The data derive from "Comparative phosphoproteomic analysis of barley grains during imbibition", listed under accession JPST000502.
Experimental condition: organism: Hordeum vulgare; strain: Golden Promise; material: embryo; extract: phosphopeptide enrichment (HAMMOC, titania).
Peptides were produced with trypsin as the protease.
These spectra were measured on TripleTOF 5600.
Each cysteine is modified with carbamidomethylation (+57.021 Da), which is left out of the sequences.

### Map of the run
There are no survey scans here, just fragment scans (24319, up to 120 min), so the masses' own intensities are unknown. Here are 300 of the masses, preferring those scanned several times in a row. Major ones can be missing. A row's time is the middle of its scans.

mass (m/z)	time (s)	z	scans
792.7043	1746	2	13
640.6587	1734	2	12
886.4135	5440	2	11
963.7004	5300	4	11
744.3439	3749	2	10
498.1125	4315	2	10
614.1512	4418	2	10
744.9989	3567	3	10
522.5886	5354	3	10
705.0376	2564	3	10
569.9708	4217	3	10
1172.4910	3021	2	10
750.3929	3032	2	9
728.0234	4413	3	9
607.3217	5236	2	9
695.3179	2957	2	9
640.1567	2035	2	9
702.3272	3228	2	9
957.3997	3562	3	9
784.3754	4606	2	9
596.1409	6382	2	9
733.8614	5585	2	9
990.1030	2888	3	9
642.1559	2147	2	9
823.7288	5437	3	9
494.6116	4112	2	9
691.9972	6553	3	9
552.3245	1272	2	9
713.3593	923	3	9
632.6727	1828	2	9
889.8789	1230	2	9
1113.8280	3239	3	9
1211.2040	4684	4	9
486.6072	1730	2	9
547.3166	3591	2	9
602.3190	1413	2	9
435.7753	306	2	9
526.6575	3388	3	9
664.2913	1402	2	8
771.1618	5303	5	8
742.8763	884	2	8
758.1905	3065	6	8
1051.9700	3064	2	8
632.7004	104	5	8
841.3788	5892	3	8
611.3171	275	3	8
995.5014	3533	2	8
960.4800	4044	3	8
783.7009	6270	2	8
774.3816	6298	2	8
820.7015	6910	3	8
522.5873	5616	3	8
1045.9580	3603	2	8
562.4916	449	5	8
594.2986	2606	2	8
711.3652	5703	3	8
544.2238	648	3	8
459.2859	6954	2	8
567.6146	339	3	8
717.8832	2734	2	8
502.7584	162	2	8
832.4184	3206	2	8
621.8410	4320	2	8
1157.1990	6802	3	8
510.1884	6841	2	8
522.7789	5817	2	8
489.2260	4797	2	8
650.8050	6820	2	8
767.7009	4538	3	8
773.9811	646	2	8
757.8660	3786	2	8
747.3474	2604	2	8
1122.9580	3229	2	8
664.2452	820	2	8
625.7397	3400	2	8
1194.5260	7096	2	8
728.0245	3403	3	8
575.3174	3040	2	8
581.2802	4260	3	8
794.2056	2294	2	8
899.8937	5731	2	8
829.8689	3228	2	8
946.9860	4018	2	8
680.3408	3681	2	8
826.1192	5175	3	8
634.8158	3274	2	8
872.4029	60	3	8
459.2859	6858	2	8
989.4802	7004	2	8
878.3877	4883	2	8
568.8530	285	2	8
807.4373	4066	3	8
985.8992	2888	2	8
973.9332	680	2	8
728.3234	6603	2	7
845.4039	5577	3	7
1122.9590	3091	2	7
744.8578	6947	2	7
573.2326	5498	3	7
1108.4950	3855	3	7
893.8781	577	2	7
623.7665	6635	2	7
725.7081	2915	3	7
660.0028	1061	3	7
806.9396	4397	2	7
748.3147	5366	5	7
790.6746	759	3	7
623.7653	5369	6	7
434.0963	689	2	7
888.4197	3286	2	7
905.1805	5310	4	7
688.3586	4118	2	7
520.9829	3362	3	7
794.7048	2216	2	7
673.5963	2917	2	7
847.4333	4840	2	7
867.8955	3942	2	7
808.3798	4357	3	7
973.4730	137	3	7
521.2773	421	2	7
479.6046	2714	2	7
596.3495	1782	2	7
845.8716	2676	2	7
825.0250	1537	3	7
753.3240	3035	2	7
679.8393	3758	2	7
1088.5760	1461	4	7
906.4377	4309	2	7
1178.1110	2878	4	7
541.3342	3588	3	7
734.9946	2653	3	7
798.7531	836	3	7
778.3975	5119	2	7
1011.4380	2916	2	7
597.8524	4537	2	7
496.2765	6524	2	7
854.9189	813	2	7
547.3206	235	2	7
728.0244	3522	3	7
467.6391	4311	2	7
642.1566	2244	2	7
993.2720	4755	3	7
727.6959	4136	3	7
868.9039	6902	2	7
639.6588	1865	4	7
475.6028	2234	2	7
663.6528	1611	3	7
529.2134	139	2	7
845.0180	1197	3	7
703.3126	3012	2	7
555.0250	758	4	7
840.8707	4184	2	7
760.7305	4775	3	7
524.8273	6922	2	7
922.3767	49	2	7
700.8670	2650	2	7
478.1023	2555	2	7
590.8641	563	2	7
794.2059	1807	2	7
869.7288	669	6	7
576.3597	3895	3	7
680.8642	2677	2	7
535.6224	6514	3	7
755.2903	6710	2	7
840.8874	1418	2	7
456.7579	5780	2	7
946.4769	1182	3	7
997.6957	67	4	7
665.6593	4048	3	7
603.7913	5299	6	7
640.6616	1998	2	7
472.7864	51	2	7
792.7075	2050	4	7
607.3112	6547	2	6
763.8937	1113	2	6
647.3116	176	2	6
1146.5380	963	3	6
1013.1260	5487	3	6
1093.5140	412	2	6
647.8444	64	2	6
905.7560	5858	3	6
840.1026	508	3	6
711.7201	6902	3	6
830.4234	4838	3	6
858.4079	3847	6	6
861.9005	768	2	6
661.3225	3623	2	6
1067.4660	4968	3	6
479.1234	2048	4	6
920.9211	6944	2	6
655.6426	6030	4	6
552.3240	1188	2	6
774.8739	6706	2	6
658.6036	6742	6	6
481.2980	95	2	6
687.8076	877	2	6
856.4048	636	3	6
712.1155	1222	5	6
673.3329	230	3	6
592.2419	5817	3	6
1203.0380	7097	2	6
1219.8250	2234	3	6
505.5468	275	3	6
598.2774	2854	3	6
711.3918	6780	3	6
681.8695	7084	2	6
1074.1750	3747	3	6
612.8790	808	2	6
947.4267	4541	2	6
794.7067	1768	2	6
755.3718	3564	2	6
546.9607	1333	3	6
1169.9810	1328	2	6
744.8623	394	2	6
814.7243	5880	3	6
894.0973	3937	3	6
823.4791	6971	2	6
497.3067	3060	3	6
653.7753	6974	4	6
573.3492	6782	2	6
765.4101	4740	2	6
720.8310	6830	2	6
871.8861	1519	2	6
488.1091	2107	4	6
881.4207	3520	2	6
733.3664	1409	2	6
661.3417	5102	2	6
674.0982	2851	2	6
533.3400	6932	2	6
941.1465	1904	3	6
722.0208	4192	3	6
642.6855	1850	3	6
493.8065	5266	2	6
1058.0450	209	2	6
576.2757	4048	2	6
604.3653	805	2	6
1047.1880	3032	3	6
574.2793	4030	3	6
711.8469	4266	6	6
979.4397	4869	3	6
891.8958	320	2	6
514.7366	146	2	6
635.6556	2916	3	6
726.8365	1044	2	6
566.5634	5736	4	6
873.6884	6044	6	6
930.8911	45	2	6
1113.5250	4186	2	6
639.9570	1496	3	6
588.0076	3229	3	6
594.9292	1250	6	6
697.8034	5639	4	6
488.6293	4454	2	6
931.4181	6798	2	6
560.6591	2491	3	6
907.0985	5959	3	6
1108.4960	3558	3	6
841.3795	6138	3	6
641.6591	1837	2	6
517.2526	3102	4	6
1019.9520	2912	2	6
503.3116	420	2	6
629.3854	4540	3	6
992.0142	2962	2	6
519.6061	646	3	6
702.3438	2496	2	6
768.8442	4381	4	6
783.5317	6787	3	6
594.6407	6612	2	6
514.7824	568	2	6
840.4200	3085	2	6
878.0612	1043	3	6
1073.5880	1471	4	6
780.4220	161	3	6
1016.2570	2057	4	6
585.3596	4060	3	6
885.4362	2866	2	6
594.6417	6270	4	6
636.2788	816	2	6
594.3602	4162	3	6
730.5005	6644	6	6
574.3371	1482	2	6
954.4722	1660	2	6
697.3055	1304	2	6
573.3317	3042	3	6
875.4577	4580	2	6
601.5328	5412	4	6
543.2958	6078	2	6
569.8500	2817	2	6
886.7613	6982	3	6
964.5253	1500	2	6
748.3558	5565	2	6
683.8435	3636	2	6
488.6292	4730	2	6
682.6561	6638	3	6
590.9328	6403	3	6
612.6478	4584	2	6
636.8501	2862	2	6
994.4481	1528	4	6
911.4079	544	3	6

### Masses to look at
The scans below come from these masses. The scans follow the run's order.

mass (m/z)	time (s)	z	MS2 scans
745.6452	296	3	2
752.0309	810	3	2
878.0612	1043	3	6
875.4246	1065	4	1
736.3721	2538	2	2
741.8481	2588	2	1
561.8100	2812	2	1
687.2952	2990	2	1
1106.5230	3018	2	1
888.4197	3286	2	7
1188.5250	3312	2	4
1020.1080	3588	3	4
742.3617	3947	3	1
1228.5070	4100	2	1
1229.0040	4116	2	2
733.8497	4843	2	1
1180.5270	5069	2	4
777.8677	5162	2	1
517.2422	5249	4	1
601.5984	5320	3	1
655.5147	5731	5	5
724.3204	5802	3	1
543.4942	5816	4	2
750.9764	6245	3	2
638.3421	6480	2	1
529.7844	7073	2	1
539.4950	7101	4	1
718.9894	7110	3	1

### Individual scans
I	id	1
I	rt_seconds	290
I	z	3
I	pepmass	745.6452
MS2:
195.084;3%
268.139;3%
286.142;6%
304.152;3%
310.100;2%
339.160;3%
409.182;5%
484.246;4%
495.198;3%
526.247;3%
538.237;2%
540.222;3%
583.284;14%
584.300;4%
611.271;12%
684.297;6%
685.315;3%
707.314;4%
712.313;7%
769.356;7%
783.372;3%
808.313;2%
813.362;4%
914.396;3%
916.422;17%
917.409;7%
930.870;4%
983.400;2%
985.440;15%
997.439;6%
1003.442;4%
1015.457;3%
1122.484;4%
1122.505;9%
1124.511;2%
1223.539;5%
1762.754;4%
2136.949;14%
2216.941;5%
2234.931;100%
Proposed peptide: TTTAHGDVMTHS[Phospho]FGEGYSTR
Confidence: probable, 95%
Lower-ranked matches: none
Peaks accounted for: 583.28 y5, 712.31 y6, 769.36 y7, 916.42 y8, 930.87 y16++, 304.15 b3, 684.30 b7, 783.37 b8, 914.40 b9, 1015.46 b10, 985.44 y9-H3PO4, 1122.51 y10-H3PO4, 1223.54 y11-H3PO4, 813.36 y15-H3PO4++, 1762.75 y16-H3PO4, 917.41 y17-H3PO4++, 286.14 b3-H2O, 997.44 b10-H2O, 611.27 b12-H3PO4++, 2234.93 prec, 409.18 int HGDV

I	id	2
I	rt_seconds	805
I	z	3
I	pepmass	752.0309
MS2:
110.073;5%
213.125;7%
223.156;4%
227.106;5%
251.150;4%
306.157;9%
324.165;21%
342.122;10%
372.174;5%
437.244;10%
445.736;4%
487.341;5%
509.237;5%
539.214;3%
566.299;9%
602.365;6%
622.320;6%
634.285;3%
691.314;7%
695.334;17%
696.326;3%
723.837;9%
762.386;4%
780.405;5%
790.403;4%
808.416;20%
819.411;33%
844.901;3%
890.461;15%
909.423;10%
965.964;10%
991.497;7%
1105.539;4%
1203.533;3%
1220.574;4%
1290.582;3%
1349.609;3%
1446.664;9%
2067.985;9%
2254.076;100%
Proposed peptide: SVHIEEIPEDNTAGCDAIRK
Confidence: confident, 99%
Lower-ranked matches: none
Peaks accounted for: 487.34 y4, 602.37 y5, 762.39 y6, 819.41 y7, 890.46 y8, 445.74 y8++, 991.50 y9, 1105.54 y10, 1220.57 y11, 1349.61 y12, 1446.66 y13, 723.84 y13++, 844.90 y15++, 909.42 y16++, 965.96 y17++, 2067.99 y18, 324.17 b3, 437.24 b4, 566.30 b5, 695.33 b6, 808.42 b7, 1203.53 y11-NH3, 306.16 b3-H2O, 790.40 b7-H2O, 2254.08 prec, 223.16 int HI-CO, 251.15 int HI, 509.24 int HIEE, 110.07 H immonium

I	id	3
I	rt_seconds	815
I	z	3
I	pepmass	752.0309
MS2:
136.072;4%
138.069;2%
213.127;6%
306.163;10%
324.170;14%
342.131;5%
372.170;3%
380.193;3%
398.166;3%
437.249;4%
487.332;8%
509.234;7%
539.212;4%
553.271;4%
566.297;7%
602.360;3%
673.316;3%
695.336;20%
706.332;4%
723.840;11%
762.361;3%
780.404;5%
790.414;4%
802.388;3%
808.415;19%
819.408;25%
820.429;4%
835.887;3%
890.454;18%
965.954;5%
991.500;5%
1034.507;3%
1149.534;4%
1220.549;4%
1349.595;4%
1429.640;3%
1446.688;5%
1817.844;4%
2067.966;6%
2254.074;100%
Same precursor as scan 2 and at about the same time. Shared peaks include scan 2's y8, y9, y11, y12, y13, y13++, y17++ and y18.
Proposed peptide: SVHIEEIPEDNTAGCDAIRK
Confidence: confident, 99%
Lower-ranked matches: none
Peaks accounted for: 487.33 y4, 602.36 y5, 819.41 y7, 890.45 y8, 991.50 y9, 553.27 y10++, 1220.55 y11, 1349.60 y12, 1446.69 y13, 723.84 y13++, 1817.84 y16, 965.95 y17++, 2067.97 y18, 324.17 b3, 437.25 b4, 566.30 b5, 695.34 b6, 808.42 b7, 1034.51 b9, 1149.53 b10, 802.39 y7-NH3, 1429.64 y13-NH3, 835.89 y15-H2O++, 790.41 b7-H2O, 2254.07 prec, 342.13 int PED, 380.19 int HIE, 509.23 int HIEE

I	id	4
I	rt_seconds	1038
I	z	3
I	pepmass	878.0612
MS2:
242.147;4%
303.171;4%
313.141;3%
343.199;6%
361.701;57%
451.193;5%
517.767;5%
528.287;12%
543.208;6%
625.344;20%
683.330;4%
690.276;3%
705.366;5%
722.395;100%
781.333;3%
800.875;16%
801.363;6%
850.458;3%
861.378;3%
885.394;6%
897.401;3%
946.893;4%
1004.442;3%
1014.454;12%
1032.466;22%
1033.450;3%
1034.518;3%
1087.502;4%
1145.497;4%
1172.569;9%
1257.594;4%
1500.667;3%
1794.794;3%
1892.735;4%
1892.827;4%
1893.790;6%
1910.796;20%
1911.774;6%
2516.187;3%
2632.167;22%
Proposed peptide: IQTPQDSDFPQSSS[Phospho]PSQPPPQQR
Confidence: likely, 70%
Lower-ranked matches: IQTPQDSDFPQSS[Phospho]SPSQPPPQQR (unlikely, 20%); IQTPQDSDFPQS[Phospho]SSPSQPPPQQR (unlikely, 10%)
The doubt is over which residue is modified.
Peaks accounted for (first sequence): 528.29 y4, 625.34 y5, 722.40 y6, 361.70 y6++, 850.46 y7, 1034.52 y9, 517.77 y9++, 800.88 y14++, 1145.50 y20++, 242.15 b2, 343.20 b3, 683.33 b6, 885.39 b8, 1032.47 b9, 1257.59 b11, 1910.80 b17, 705.37 y6-NH3, 1014.45 b9-H2O, 1500.67 b14-H3PO4, 1892.74 b17-H2O, 1893.79 b17-NH3, 2632.17 prec, 543.21 int PQDSD, 690.28 int PQDSDF

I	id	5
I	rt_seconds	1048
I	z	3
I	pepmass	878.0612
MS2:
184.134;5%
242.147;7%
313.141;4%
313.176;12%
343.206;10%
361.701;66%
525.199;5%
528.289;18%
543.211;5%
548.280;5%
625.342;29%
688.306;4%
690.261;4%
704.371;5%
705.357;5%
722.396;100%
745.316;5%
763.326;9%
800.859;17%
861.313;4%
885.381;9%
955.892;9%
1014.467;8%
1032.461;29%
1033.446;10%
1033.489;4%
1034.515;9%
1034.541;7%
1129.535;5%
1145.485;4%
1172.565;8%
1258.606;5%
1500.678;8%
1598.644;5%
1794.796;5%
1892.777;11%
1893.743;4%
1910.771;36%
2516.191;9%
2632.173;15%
Proposed peptide: IQTPQDSDFPQSSS[Phospho]PSQPPPQQR
Confidence: possible, 55%
Lower-ranked matches: IQTPQDSDFPQSS[Phospho]SPSQPPPQQR (unlikely, 25%); IQTPQDSDFPQS[Phospho]SSPSQPPPQQR (unlikely, 10%)
The doubt is over which residue is modified.
Peaks accounted for (first sequence): 528.29 y4, 625.34 y5, 313.18 y5++, 722.40 y6, 361.70 y6++, 1034.54 y9, 688.31 y12++, 800.86 y14++, 1145.49 y20++, 242.15 b2, 885.38 b8, 1032.46 b9, 1129.54 b10, 1598.64 b14, 1910.77 b17, 705.36 y6-NH3, 1014.47 b9-H2O, 1500.68 b14-H3PO4, 1892.78 b17-H2O, 1893.74 b17-NH3, 2632.17 prec, 548.28 int PPPQQ

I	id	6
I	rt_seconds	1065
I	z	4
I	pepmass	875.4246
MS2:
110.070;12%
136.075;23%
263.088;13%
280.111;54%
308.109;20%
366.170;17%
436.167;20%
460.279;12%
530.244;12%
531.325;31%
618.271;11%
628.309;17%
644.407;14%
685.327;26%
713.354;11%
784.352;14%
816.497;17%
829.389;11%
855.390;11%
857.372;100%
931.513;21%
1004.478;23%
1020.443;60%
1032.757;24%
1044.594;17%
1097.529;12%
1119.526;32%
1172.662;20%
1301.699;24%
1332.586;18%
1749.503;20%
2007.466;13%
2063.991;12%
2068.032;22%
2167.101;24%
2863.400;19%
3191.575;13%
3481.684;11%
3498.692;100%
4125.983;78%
Proposed peptide: CFQTVTCHQAVVTNLDDAHEQIDTAIATALR
Confidence: probable, 90%
Lower-ranked matches: none
Peaks accounted for: 460.28 y4, 531.33 y5, 644.41 y6, 816.50 y8, 931.51 y9, 1044.59 y10, 1172.66 y11, 1301.70 y12, 2068.03 y19, 2167.10 y20, 2863.40 y26, 3191.58 y29, 308.11 b2, 436.17 b3, 1332.59 b11, 618.27 b5-H2O, 280.11 a2, 3498.69 prec, 110.07 H immonium

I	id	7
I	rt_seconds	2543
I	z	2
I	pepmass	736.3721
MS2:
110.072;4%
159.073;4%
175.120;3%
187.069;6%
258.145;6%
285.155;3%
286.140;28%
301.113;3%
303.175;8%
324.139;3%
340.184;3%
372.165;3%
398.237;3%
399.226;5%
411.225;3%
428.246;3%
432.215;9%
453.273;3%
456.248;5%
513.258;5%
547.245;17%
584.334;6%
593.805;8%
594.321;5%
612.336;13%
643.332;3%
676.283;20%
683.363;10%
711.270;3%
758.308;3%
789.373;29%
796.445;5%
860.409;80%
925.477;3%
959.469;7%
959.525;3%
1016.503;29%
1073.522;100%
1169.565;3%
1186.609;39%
Proposed peptide: DAVLGGVALEDEQR
Confidence: confident, 99%
Lower-ranked matches: none
Peaks accounted for: 175.12 y1, 303.18 y2, 432.22 y3, 547.25 y4, 676.28 y5, 789.37 y6, 860.41 y7, 959.47 y8, 1016.50 y9, 1073.52 y10, 1186.61 y11, 593.81 y11++, 643.33 y12++, 187.07 b2, 286.14 b3, 399.23 b4, 456.25 b5, 513.26 b6, 612.34 b7, 683.36 b8, 796.45 b9, 1169.57 b12, 594.32 b7-H2O, 258.15 a3, 428.25 a5, 584.33 a7, 285.16 int GGVA

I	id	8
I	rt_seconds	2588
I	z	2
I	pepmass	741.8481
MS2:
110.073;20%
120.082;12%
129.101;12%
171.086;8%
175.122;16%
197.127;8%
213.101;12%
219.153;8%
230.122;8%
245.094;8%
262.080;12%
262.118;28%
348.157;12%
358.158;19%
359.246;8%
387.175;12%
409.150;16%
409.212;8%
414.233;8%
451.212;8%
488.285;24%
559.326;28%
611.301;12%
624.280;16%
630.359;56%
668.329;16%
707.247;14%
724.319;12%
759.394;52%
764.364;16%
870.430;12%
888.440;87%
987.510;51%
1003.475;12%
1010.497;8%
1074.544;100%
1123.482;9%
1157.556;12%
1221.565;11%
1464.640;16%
Proposed peptide: FNM[Oxidation]SVEEAAELAR
Confidence: confident, 99%
Lower-ranked matches: none
Peaks accounted for: 175.12 y1, 359.25 y3, 488.29 y4, 559.33 y5, 630.36 y6, 759.39 y7, 888.44 y8, 987.51 y9, 1074.54 y10, 1221.57 y11, 611.30 y11++, 262.12 b2, 409.15 b3, 870.43 y8-H2O, 245.09 b2-NH3, 120.08 F immonium

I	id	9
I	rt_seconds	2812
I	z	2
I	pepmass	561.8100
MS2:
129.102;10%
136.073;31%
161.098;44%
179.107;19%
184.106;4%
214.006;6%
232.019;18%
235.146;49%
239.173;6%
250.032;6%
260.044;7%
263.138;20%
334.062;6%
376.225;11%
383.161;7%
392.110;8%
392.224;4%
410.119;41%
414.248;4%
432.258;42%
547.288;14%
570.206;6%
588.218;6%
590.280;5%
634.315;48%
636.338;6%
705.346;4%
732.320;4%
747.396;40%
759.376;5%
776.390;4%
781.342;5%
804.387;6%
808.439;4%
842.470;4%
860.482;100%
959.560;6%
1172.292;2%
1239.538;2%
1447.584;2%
Proposed peptide: YVLLSDGSLR
Confidence: confident, 99%
Lower-ranked matches: none
Peaks accounted for: 432.26 y4, 547.29 y5, 634.32 y6, 747.40 y7, 860.48 y8, 959.56 y9, 263.14 b2, 376.23 b3, 414.25 y4-H2O, 842.47 y8-H2O, 235.15 a2, 136.07 Y immonium

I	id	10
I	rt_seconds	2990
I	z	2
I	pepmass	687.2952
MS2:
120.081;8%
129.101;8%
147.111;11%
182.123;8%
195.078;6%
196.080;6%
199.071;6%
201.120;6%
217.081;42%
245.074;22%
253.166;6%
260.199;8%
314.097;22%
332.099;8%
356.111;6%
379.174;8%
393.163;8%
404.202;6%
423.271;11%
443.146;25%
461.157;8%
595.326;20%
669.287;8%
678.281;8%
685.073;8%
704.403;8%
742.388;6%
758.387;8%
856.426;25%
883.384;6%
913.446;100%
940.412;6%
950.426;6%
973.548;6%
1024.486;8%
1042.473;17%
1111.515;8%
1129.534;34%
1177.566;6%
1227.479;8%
Proposed peptide: DESEGGGFGDYLK
Confidence: confident, 99%
Lower-ranked matches: none
Peaks accounted for: 147.11 y1, 260.20 y2, 742.39 y6, 856.43 y8, 913.45 y9, 1042.47 y10, 1129.53 y11, 245.07 b2, 461.16 b4, 1227.48 b12, 1024.49 y10-H2O, 1111.52 y11-H2O, 314.10 b3-H2O, 443.15 b4-H2O, 217.08 a2, 678.28 prec-H2O++, 120.08 F immonium

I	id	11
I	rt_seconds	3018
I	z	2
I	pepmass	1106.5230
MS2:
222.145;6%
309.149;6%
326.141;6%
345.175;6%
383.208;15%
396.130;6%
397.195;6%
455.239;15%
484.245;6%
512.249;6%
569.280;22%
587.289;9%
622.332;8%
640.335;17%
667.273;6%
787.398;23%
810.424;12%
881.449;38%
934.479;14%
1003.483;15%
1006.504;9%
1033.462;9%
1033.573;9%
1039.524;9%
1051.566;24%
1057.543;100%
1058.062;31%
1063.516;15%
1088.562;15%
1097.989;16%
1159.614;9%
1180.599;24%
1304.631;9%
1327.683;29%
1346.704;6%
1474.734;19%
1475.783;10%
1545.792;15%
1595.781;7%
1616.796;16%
Proposed peptide: S[Phospho]LSLDAAFFEGLALQGGGGGHK
Confidence: likely, 80%
Lower-ranked matches: SLS[Phospho]LDAAFFEGLALQGGGGGHK (unlikely, 20%)
The doubt is over which residue is modified.
Peaks accounted for (first sequence): 455.24 y5, 512.25 y6, 569.28 y7, 810.42 y9, 881.45 y10, 1051.57 y12, 1180.60 y13, 1327.68 y14, 1474.73 y15, 1545.79 y16, 1616.80 y17, 667.27 b6, 1033.46 b21++, 640.34 b7-H3PO4, 787.40 b8-H3PO4, 934.48 b9-H3PO4, 1063.52 b10-H3PO4, 1304.63 b13-H3PO4, 1057.54 prec-H3PO4++

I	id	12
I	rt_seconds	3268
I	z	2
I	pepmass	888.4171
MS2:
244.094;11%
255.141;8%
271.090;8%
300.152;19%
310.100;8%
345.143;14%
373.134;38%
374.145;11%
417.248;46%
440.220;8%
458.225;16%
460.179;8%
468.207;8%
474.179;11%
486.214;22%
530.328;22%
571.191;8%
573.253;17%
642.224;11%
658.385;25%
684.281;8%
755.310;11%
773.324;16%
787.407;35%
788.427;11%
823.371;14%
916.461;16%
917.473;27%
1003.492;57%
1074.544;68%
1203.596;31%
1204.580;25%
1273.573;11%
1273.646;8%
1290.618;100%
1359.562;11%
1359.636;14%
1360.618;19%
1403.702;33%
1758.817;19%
Proposed peptide: GEGEISEASEEQIREL
Confidence: confident, 99%
Lower-ranked matches: none
Peaks accounted for: 417.25 y3, 530.33 y4, 658.39 y5, 916.46 y7, 1003.49 y8, 1074.54 y9, 1203.60 y10, 1290.62 y11, 1403.70 y12, 244.09 b3, 373.13 b4, 486.21 b5, 573.25 b6, 773.32 b8, 1273.57 y11-NH3, 468.21 b5-H2O, 684.28 b7-H2O, 755.31 b8-H2O, 458.23 a5, 474.18 int SEEQ

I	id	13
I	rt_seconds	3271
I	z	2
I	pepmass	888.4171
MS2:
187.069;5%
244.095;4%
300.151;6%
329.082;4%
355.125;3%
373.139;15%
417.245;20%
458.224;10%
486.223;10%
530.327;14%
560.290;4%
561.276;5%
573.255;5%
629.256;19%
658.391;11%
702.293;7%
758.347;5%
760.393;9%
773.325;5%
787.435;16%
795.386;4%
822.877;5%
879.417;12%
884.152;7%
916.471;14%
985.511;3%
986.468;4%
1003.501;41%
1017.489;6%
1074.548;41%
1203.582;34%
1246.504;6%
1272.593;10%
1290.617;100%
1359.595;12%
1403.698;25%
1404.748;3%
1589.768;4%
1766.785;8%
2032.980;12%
Same precursor as scan 12 and at about the same time. Shared peaks include that scan's y4, y5, y7, y8, y9, y10, y11 and y12.
Proposed peptide: GEGEISEASEEQIREL
Confidence: confident, 99%
Lower-ranked matches: none
Peaks accounted for: 417.25 y3, 530.33 y4, 658.39 y5, 787.44 y6, 916.47 y7, 1003.50 y8, 1074.55 y9, 1203.58 y10, 1290.62 y11, 1403.70 y12, 1589.77 y14, 795.39 y14++, 187.07 b2, 244.10 b3, 373.14 b4, 486.22 b5, 573.26 b6, 702.29 b7, 773.33 b8, 1246.50 b12, 1359.60 b13, 758.35 b14++, 822.88 b15++, 985.51 y8-H2O, 986.47 y8-NH3, 1272.59 y11-H2O, 355.13 b4-H2O, 458.22 a5, 879.42 prec-H2O++

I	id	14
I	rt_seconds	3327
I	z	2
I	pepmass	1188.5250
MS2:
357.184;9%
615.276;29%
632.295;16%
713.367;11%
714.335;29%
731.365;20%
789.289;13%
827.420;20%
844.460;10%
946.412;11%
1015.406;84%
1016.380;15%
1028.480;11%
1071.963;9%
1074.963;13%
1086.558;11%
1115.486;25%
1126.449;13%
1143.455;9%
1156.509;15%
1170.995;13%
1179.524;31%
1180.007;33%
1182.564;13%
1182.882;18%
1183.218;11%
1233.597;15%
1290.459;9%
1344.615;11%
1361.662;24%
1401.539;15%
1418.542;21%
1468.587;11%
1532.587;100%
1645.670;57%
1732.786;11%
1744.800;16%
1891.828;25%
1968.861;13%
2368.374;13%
Proposed peptide: NLEGAFVLNQM[Oxidation]QPEHDESSSQ
Confidence: confident, 99%
Lower-ranked matches: none
Peaks accounted for: 789.29 y7, 1015.41 y9, 1143.46 y10, 1418.54 y12, 1532.59 y13, 1645.67 y14, 1891.83 y16, 946.41 y16++, 1074.96 y19++, 357.18 b3, 632.30 b6, 731.37 b7, 844.46 b8, 1086.56 b10, 1233.60 b11, 1361.66 b12, 1968.86 b17, 1071.96 b19++, 1115.49 b20++, 1126.45 y10-NH3, 1401.54 y12-NH3, 1468.59 y13-CH4SO, 615.28 b6-NH3, 713.37 b7-H2O, 714.34 b7-NH3, 827.42 b8-NH3, 1344.62 b12-NH3, 1179.52 prec-H2O++, 1180.01 prec-NH3++

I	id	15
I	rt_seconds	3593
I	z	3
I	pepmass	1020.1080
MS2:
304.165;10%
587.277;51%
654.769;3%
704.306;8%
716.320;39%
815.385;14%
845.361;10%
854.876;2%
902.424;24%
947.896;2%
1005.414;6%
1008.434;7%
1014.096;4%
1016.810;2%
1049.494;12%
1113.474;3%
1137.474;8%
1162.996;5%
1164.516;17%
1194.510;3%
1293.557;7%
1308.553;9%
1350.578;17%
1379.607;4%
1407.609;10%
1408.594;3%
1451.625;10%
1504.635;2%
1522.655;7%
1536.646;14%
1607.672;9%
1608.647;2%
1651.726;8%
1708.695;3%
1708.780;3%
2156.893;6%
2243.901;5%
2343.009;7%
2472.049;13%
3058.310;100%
Proposed peptide: unknown

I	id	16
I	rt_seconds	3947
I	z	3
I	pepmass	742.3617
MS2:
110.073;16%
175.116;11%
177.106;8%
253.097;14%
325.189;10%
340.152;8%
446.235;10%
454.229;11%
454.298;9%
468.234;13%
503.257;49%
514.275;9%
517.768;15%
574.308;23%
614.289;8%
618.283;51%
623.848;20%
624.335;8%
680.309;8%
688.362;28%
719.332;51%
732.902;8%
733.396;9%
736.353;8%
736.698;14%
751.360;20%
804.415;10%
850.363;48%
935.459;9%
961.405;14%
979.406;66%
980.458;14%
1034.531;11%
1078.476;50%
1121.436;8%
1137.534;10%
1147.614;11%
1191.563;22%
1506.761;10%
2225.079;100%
Proposed peptide: DHTKPVQEVIVEMTDGGVDR
Confidence: probable, 90%
Lower-ranked matches: none
Peaks accounted for: 175.12 y1, 446.24 y4, 503.26 y5, 618.28 y6, 719.33 y7, 850.36 y8, 979.41 y9, 1078.48 y10, 1191.56 y11, 253.10 b2, 935.46 b8, 468.23 b8++, 1034.53 b9, 517.77 b9++, 1147.61 b10, 574.31 b10++, 623.85 b11++, 688.36 b12++, 1506.76 b13, 804.42 b14++, 961.41 y9-H2O, 736.35 prec-H2O+++, 736.70 prec-NH3+++, 2225.08 prec, 325.19 int PVQ, 454.23 int PVQE, 110.07 H immonium

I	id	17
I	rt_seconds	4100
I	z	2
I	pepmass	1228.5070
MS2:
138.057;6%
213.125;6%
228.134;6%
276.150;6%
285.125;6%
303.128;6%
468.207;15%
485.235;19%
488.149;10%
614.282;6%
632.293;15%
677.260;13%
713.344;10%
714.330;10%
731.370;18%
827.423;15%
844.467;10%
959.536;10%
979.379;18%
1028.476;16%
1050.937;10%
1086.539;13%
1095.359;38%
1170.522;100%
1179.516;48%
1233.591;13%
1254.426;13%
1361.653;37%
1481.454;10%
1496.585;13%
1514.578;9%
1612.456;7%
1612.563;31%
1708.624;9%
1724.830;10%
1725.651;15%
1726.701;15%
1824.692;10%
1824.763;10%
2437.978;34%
Proposed peptide: NLEGAFVLNQM[Oxidation]QPEHDESS[Phospho]SQ
Confidence: possible, 45%
Lower-ranked matches: NLEGAFVLNQM[Oxidation]QPEHDESSS[Phospho]Q (unlikely, 35%); NLEGAFVLNQM[Oxidation]QPEHDES[Phospho]SSQ (unlikely, 15%)
The doubt is over which residue is modified.
Peaks accounted for (first sequence): 1095.36 y9, 1612.56 y13, 1725.65 y14, 1824.69 y15, 228.13 b2, 485.24 b5, 632.29 b6, 731.37 b7, 844.47 b8, 1086.54 b10, 1233.59 b11, 1361.65 b12, 1724.83 b15, 1028.48 b18++, 303.13 y3-H3PO4, 1514.58 y13-H3PO4, 1708.62 y14-NH3, 1726.70 y15-H3PO4, 468.21 b5-NH3, 614.28 b6-H2O, 827.42 b8-NH3, 1179.52 prec-H3PO4++

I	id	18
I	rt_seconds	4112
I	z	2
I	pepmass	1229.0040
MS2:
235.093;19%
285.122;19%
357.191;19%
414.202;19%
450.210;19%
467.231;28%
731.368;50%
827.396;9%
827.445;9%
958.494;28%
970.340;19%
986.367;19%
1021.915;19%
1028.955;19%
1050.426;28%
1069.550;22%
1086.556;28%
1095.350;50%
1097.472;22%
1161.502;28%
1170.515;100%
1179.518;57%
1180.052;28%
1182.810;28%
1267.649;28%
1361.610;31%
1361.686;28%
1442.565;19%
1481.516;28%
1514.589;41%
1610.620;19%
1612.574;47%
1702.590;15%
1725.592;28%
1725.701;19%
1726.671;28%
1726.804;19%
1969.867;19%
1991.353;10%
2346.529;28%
Proposed peptide: NLEGAFVLNQM[Oxidation]QPEHDES[Phospho]SSQ at M+1
Confidence: unlikely, 30%
Lower-ranked matches: NLEGAFVLNQM[Oxidation]QPEHDESS[Phospho]SQ at M+1 (unlikely, 25%); NLEGAFVLNQM[Oxidation]QPEHDESSS[Phospho]Q at M+1 (unlikely, 20%); another sequence or form (unlikely, 25%)
The doubt is over which residue is modified.
Peaks accounted for (first sequence): 1095.35 y9, 1612.57 y13, 1021.92 y17++, 1050.43 y18++, 414.20 b4, 731.37 b7, 958.49 b9, 1086.56 b10, 1481.52 y12-NH3, 1514.59 y13-H3PO4, 467.23 b5-H2O, 827.45 b8-NH3, 1069.55 b10-NH3, 1179.52 prec-H3PO4++

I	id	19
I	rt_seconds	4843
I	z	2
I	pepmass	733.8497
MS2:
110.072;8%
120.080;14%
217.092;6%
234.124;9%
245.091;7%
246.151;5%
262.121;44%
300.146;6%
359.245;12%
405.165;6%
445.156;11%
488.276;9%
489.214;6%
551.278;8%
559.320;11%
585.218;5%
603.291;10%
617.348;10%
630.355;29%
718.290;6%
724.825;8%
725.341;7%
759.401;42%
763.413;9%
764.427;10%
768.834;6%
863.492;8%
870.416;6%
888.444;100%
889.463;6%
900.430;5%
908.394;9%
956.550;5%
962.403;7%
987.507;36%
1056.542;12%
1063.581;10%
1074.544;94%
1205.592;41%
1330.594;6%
Relative to scan 8, this peptide measures about 16.00 Da lighter. Recurring here: that scan's y3, y4, y5, y6, y7, y8, y9 and y10. Moved by the same mass, divided by the ion's charge: that scan's y11 to 1205.59, y11++ to 603.29.
Proposed peptide: FNMSVEEAAELAR
Confidence: confident, 99%
Lower-ranked matches: none
Peaks accounted for: 359.25 y3, 488.28 y4, 559.32 y5, 630.36 y6, 759.40 y7, 888.44 y8, 987.51 y9, 1074.54 y10, 1205.59 y11, 603.29 y11++, 262.12 b2, 908.39 b8, 870.42 y8-H2O, 1056.54 y10-H2O, 245.09 b2-NH3, 962.40 b9-NH3, 234.12 a2, 725.34 prec-NH3++, 120.08 F immonium

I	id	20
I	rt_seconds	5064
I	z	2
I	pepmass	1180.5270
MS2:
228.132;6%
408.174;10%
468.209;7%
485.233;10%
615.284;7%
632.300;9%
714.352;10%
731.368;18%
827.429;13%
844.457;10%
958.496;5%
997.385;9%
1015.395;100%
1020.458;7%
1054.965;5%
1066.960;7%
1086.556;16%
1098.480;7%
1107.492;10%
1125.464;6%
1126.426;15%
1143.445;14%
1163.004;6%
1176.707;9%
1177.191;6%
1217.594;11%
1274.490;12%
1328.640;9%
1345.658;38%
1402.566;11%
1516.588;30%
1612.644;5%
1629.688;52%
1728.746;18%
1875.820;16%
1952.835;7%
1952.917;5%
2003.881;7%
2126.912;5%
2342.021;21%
Against scan 14, this peptide measures about 16.00 Da lighter. Recurring here: that scan's b6, b7, b8, b10, y9 and y10. Moved by the same mass, divided by the ion's charge: that scan's b11 to 1217.59, b12 to 1345.66, b20++ to 1107.49, y12 to 1402.57, y13 to 1516.59.
Proposed peptide: NLEGAFVLNQMQPEHDESSSQ
Confidence: confident, 99%
Lower-ranked matches: none
Peaks accounted for: 408.17 y4, 1015.40 y9, 1143.45 y10, 1274.49 y11, 1402.57 y12, 1516.59 y13, 1629.69 y14, 1728.75 y15, 1875.82 y16, 2003.88 y18, 1066.96 y19++, 228.13 b2, 485.23 b5, 632.30 b6, 731.37 b7, 844.46 b8, 958.50 b9, 1086.56 b10, 1217.59 b11, 1345.66 b12, 1020.46 b18++, 2126.91 b19, 1107.49 b20++, 997.39 y9-H2O, 1125.46 y10-H2O, 1126.43 y10-NH3, 1612.64 y14-NH3, 468.21 b5-NH3, 615.28 b6-NH3, 714.35 b7-NH3, 827.43 b8-NH3, 1328.64 b12-NH3, 1054.97 b19-H2O++, 1098.48 b20-H2O++

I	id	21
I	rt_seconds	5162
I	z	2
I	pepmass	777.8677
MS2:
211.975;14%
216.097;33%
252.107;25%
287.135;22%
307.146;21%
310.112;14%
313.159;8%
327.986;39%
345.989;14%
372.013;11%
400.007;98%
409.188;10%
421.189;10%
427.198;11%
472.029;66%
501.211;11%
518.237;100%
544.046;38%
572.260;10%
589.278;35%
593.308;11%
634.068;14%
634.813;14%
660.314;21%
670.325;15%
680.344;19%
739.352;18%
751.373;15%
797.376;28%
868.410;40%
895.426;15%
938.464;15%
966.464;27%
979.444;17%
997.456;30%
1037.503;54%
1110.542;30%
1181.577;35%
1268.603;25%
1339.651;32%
Proposed peptide: SQASALEAHAAPNCK
Confidence: confident, 99%
Lower-ranked matches: none
Peaks accounted for: 307.15 y2, 421.19 y3, 518.24 y4, 589.28 y5, 660.31 y6, 797.38 y7, 868.41 y8, 997.46 y9, 1110.54 y10, 1181.58 y11, 1268.60 y12, 634.81 y12++, 1339.65 y13, 670.33 y13++, 216.10 b2, 287.14 b3, 895.43 b9, 966.46 b10, 1037.50 b11, 501.21 y4-NH3, 572.26 y5-NH3, 979.44 y9-H2O, 427.20 b5-H2O, 938.46 a10

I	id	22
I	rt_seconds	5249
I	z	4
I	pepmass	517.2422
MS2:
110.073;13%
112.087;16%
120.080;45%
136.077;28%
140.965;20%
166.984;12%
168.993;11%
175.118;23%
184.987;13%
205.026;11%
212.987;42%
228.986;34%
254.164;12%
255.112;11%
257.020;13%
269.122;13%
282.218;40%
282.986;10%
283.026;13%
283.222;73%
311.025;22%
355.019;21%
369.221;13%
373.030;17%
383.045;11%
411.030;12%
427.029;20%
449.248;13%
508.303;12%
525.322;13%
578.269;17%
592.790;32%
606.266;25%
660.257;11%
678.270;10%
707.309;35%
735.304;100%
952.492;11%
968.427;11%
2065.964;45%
Proposed peptide: GGYRDGEFGDDSERPPRR
Confidence: probable, 90%
Lower-ranked matches: none
Peaks accounted for: 175.12 y1, 525.32 y4, 449.25 y7++, 592.79 y10++, 606.27 b6, 735.30 b7, 508.30 y4-NH3, 578.27 a6, 707.31 a7, 112.09 R-NH3 immonium, 120.08 F immonium, 136.08 Y immonium

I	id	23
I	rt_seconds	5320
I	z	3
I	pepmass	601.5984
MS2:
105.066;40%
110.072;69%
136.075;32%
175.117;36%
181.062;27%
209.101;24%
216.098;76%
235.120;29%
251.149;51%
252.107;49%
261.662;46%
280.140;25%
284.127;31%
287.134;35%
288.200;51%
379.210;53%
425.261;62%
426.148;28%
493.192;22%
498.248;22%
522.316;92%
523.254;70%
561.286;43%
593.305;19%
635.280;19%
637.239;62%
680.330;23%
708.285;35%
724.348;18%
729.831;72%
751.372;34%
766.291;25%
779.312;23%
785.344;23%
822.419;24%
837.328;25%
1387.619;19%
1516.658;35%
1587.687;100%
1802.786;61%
Proposed peptide: none found

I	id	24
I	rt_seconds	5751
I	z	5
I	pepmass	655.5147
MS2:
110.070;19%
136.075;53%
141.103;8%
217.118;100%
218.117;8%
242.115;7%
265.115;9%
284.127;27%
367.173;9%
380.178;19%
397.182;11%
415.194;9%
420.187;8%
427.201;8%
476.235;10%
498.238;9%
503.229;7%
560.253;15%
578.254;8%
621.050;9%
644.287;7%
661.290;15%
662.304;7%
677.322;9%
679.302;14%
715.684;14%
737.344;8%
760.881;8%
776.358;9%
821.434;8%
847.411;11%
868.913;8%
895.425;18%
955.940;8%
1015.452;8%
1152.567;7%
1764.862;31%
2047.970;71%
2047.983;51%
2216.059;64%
Proposed peptide: HGTAHTGPHGHHRPAAAAPADPAYTGTGAGAYPT
Confidence: probable, 90%
Lower-ranked matches: none
Peaks accounted for: 217.12 y2, 380.18 y3, 737.34 y8, 895.43 y10, 367.17 b4, 662.30 b7, 847.41 b17++, 1764.86 b18, 2047.97 b21, 715.68 b22+++, 2216.06 b23, 776.36 y9-H2O, 644.29 b7-H2O, 284.13 int PAD, 110.07 H immonium, 136.08 Y immonium

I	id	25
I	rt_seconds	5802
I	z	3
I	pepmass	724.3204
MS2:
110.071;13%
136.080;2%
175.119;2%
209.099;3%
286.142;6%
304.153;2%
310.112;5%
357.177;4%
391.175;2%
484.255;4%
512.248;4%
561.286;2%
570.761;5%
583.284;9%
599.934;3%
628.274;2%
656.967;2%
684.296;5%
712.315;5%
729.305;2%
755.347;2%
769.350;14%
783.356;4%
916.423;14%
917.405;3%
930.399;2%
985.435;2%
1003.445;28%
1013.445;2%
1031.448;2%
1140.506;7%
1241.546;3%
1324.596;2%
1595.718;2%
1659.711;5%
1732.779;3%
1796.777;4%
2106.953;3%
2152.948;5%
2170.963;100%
Against scan 1, the neutral mass is about 63.97 Da lighter. Shared peaks include scan 1's b3, b7, b8, y5, y6, y7 and y8.
Proposed peptide: TTTAHGDVM[Oxidation]THSFGEGYSTR
Confidence: confident, 99%
Lower-ranked matches: none
Peaks accounted for: 175.12 y1, 583.28 y5, 712.32 y6, 769.35 y7, 916.42 y8, 1003.45 y9, 1140.51 y10, 570.76 y10++, 1241.55 y11, 1659.71 y15, 1796.78 y16, 304.15 b3, 512.25 b5, 684.30 b7, 783.36 b8, 930.40 b9, 1031.45 b10, 628.27 b12++, 985.44 y9-H2O, 1324.60 y12-CH4SO, 1595.72 y15-CH4SO, 1732.78 y16-CH4SO, 286.14 b3-H2O, 357.18 b4-H2O, 1013.45 b10-H2O, 484.26 a5, 2170.96 prec, 110.07 H immonium

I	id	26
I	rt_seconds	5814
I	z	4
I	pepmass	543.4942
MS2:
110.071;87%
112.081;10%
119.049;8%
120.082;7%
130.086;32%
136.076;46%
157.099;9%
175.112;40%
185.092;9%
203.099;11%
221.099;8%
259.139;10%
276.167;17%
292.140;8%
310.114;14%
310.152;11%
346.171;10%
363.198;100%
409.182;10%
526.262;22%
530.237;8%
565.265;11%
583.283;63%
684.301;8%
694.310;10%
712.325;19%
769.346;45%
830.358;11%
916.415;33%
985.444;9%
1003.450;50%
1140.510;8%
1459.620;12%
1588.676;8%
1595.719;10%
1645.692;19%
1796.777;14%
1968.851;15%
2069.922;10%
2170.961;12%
Same neutral mass as scan 25, at another charge and at about the same time. Recurring here: that scan's b7, y5, y6, y7, y8, y9, y10 and y16.
Proposed peptide: TTTAHGDVM[Oxidation]THSFGEGYSTR
Confidence: confident, 99%
Lower-ranked matches: none
Peaks accounted for: 276.17 y2, 363.20 y3, 526.26 y4, 583.28 y5, 712.33 y6, 769.35 y7, 916.42 y8, 1003.45 y9, 1140.51 y10, 830.36 y15++, 1796.78 y16, 1968.85 y18, 2069.92 y19, 684.30 b7, 1459.62 b14, 1588.68 b15, 1645.69 b16, 259.14 y2-NH3, 346.17 y3-NH3, 694.31 y6-H2O, 985.44 y9-H2O, 1595.72 y15-CH4SO, 185.09 b2-H2O, 292.14 int TAH-H2O, 310.11 int HGD, 310.15 int TAH, 409.18 int HGDV, 110.07 H immonium, 120.08 F immonium, 136.08 Y immonium

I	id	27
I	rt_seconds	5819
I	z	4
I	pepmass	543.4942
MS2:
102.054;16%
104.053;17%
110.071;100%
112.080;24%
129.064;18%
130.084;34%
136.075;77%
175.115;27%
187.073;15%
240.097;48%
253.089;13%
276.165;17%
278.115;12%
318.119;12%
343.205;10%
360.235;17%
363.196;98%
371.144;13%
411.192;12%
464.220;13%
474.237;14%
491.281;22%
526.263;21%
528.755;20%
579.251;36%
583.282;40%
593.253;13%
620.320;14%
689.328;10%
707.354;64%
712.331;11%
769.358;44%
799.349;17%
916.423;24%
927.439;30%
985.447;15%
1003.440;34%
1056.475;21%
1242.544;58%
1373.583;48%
The same precursor as scan 26 and at about the same time. Shared peaks include scan 26's y2, y3, y4, y5, y6, y7, y8 and y9.
Proposed peptide: TTTAHGDVM[Oxidation]THSFGEGYSTR
Confidence: probable, 90%
Lower-ranked matches: none
Peaks accounted for: 276.17 y2, 363.20 y3, 526.26 y4, 583.28 y5, 712.33 y6, 769.36 y7, 916.42 y8, 1003.44 y9, 985.45 y9-H2O, 187.07 int GE, 102.05 E immonium, 104.05 M immonium, 110.07 H immonium, 136.08 Y immonium

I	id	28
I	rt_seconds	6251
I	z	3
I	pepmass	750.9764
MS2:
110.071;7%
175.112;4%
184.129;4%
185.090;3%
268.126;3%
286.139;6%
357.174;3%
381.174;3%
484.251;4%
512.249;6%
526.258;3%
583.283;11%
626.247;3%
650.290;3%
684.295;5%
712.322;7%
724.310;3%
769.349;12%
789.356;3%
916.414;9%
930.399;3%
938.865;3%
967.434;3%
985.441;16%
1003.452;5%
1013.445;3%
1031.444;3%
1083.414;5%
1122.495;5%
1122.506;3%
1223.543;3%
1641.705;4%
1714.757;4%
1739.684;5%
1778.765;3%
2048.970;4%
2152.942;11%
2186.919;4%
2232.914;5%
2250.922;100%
Compared with scan 1, this peptide measures about 15.99 Da heavier. Recurring here: scan 1's b7, y5, y6, y7 and y8. Shifted by that mass, divided by the ion's charge: that scan's b9 to 930.40, b10 to 1031.44, y16++ to 938.87.
Proposed peptide: TTTAHGDVM[Oxidation]THS[Phospho]FGEGYSTR
Confidence: confident, 99%
Lower-ranked matches: none
Peaks accounted for: 526.26 y4, 583.28 y5, 712.32 y6, 769.35 y7, 916.41 y8, 1083.41 y9, 1739.68 y15, 938.87 y16++, 512.25 b5, 684.30 b7, 930.40 b9, 1031.44 b10, 985.44 y9-H3PO4, 1122.50 y10-H3PO4, 1223.54 y11-H3PO4, 1641.71 y15-H3PO4, 1778.77 y16-H3PO4, 185.09 b2-H2O, 286.14 b3-H2O, 357.17 b4-H2O, 1013.45 b10-H2O, 484.25 a5, 1003.45 a10, 2250.92 prec, 110.07 H immonium

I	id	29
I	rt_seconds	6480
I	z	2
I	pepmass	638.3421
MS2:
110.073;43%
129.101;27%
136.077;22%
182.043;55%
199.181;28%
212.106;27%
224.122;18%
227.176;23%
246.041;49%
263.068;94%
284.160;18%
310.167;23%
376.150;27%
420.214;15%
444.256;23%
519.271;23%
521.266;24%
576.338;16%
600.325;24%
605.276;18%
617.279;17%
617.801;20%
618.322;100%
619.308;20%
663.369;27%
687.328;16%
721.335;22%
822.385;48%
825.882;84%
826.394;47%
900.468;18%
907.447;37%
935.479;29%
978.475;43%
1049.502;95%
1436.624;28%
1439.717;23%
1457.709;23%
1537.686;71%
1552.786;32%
Proposed peptide: ILAADESTGTIGK
Confidence: probable, 90%
Lower-ranked matches: none
Peaks accounted for: 576.34 y6, 663.37 y7, 907.45 y9, 978.48 y10, 1049.50 y11, 227.18 b2, 129.10 y1-H2O, 199.18 a2

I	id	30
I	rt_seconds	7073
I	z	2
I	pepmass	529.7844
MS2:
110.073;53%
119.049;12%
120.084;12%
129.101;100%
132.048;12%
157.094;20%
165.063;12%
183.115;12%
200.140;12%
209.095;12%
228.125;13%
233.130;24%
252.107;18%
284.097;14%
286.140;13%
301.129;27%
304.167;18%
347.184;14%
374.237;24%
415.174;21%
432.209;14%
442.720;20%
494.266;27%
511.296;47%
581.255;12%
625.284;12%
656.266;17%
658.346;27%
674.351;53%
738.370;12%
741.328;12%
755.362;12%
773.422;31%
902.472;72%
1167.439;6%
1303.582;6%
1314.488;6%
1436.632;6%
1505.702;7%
Proposed peptide: GVEVYHNLK
Confidence: confident, 99%
Lower-ranked matches: none
Peaks accounted for: 374.24 y3, 511.30 y4, 674.35 y5, 773.42 y6, 902.47 y7, 157.09 b2, 286.14 b3, 494.27 y4-NH3, 129.10 a2, 252.11 int HN, 301.13 int YH, 110.07 H immonium

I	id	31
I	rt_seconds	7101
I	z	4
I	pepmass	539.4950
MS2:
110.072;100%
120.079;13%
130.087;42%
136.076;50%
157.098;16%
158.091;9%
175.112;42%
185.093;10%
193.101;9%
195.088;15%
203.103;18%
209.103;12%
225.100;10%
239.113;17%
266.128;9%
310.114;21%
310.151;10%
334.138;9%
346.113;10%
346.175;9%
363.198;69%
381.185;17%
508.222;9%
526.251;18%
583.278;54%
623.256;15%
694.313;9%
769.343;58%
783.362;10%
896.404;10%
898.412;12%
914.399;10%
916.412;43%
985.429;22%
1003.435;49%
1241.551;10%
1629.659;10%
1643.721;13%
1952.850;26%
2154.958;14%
Relative to scan 25, this peptide measures about 15.99 Da lighter. The peaks in common include that scan's b8, y5, y7, y8, y9 and y11. Moved by the same mass: scan 25's b9 to 914.40, y15 to 1643.72.
Proposed peptide: TTTAHGDVMTHSFGEGYSTR
Confidence: confident, 99%
Lower-ranked matches: none
Peaks accounted for: 363.20 y3, 583.28 y5, 769.34 y7, 916.41 y8, 1003.44 y9, 1241.55 y11, 1643.72 y15, 1952.85 y18, 203.10 b2, 783.36 b8, 914.40 b9, 508.22 b10++, 158.09 y1-NH3, 346.18 y3-NH3, 694.31 y6-H2O, 898.41 y8-H2O, 985.43 y9-H2O, 185.09 b2-H2O, 896.40 b9-H2O, 195.09 int HG, 209.10 int AH, 239.11 int TH, 310.11 int HGD, 310.15 int TAH, 334.14 int FGE, 110.07 H immonium, 120.08 F immonium, 136.08 Y immonium

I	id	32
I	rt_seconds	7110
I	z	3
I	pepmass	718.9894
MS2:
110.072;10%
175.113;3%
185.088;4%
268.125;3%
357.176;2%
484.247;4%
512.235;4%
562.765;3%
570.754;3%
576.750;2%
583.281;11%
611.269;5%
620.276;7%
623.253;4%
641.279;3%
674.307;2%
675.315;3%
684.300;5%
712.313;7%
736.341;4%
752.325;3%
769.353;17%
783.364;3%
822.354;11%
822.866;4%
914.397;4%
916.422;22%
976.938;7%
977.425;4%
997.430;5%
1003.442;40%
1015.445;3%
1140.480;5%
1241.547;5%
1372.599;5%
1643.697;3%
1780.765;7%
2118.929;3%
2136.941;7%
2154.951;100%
Same neutral mass as scan 31, in a different charge state and at about the same time. Shared peaks include scan 31's b8, b9, y5, y7, y8, y9, y11 and y15.
Proposed peptide: TTTAHGDVMTHSFGEGYSTR
Confidence: confident, 99%
Lower-ranked matches: none
Peaks accounted for: 583.28 y5, 712.31 y6, 769.35 y7, 916.42 y8, 1003.44 y9, 570.75 y10++, 1241.55 y11, 1372.60 y12, 736.34 y13++, 1643.70 y15, 822.35 y15++, 1780.77 y16, 976.94 y18++, 684.30 b7, 783.36 b8, 914.40 b9, 1015.45 b10, 576.75 b11++, 620.28 b12++, 752.33 y7-NH3, 357.18 b4-H2O, 997.43 b10-H2O, 611.27 b12-H2O++, 2154.95 prec, 110.07 H immonium

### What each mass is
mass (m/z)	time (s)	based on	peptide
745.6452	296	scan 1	TTTAHGDVMTHS[Phospho]FGEGYSTR
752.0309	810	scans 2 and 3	SVHIEEIPEDNTAGCDAIRK
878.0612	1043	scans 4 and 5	IQTPQDSDFPQSSS[Phospho]PSQPPPQQR (site uncertain)
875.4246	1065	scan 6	CFQTVTCHQAVVTNLDDAHEQIDTAIATALR
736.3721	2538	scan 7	DAVLGGVALEDEQR
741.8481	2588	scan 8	FNM[Oxidation]SVEEAAELAR
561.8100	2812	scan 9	YVLLSDGSLR
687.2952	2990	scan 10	DESEGGGFGDYLK
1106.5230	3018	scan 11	S[Phospho]LSLDAAFFEGLALQGGGGGHK (site uncertain)
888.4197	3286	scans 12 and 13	GEGEISEASEEQIREL
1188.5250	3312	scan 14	NLEGAFVLNQM[Oxidation]QPEHDESSSQ
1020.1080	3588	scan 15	unassigned
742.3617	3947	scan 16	DHTKPVQEVIVEMTDGGVDR
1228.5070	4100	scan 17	NLEGAFVLNQM[Oxidation]QPEHDESS[Phospho]SQ (site uncertain)
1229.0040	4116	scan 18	NLEGAFVLNQM[Oxidation]QPEHDES[Phospho]SSQ at M+1 (only a guess)
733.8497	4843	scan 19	FNMSVEEAAELAR
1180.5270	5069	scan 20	NLEGAFVLNQMQPEHDESSSQ
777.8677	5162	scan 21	SQASALEAHAAPNCK
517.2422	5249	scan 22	GGYRDGEFGDDSERPPRR
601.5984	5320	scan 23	unassigned
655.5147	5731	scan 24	HGTAHTGPHGHHRPAAAAPADPAYTGTGAGAYPT
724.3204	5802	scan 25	TTTAHGDVM[Oxidation]THSFGEGYSTR
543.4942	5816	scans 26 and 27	TTTAHGDVM[Oxidation]THSFGEGYSTR
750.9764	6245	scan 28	TTTAHGDVM[Oxidation]THS[Phospho]FGEGYSTR
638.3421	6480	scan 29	ILAADESTGTIGK
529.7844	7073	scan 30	GVEVYHNLK
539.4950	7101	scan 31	TTTAHGDVMTHSFGEGYSTR
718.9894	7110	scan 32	TTTAHGDVMTHSFGEGYSTR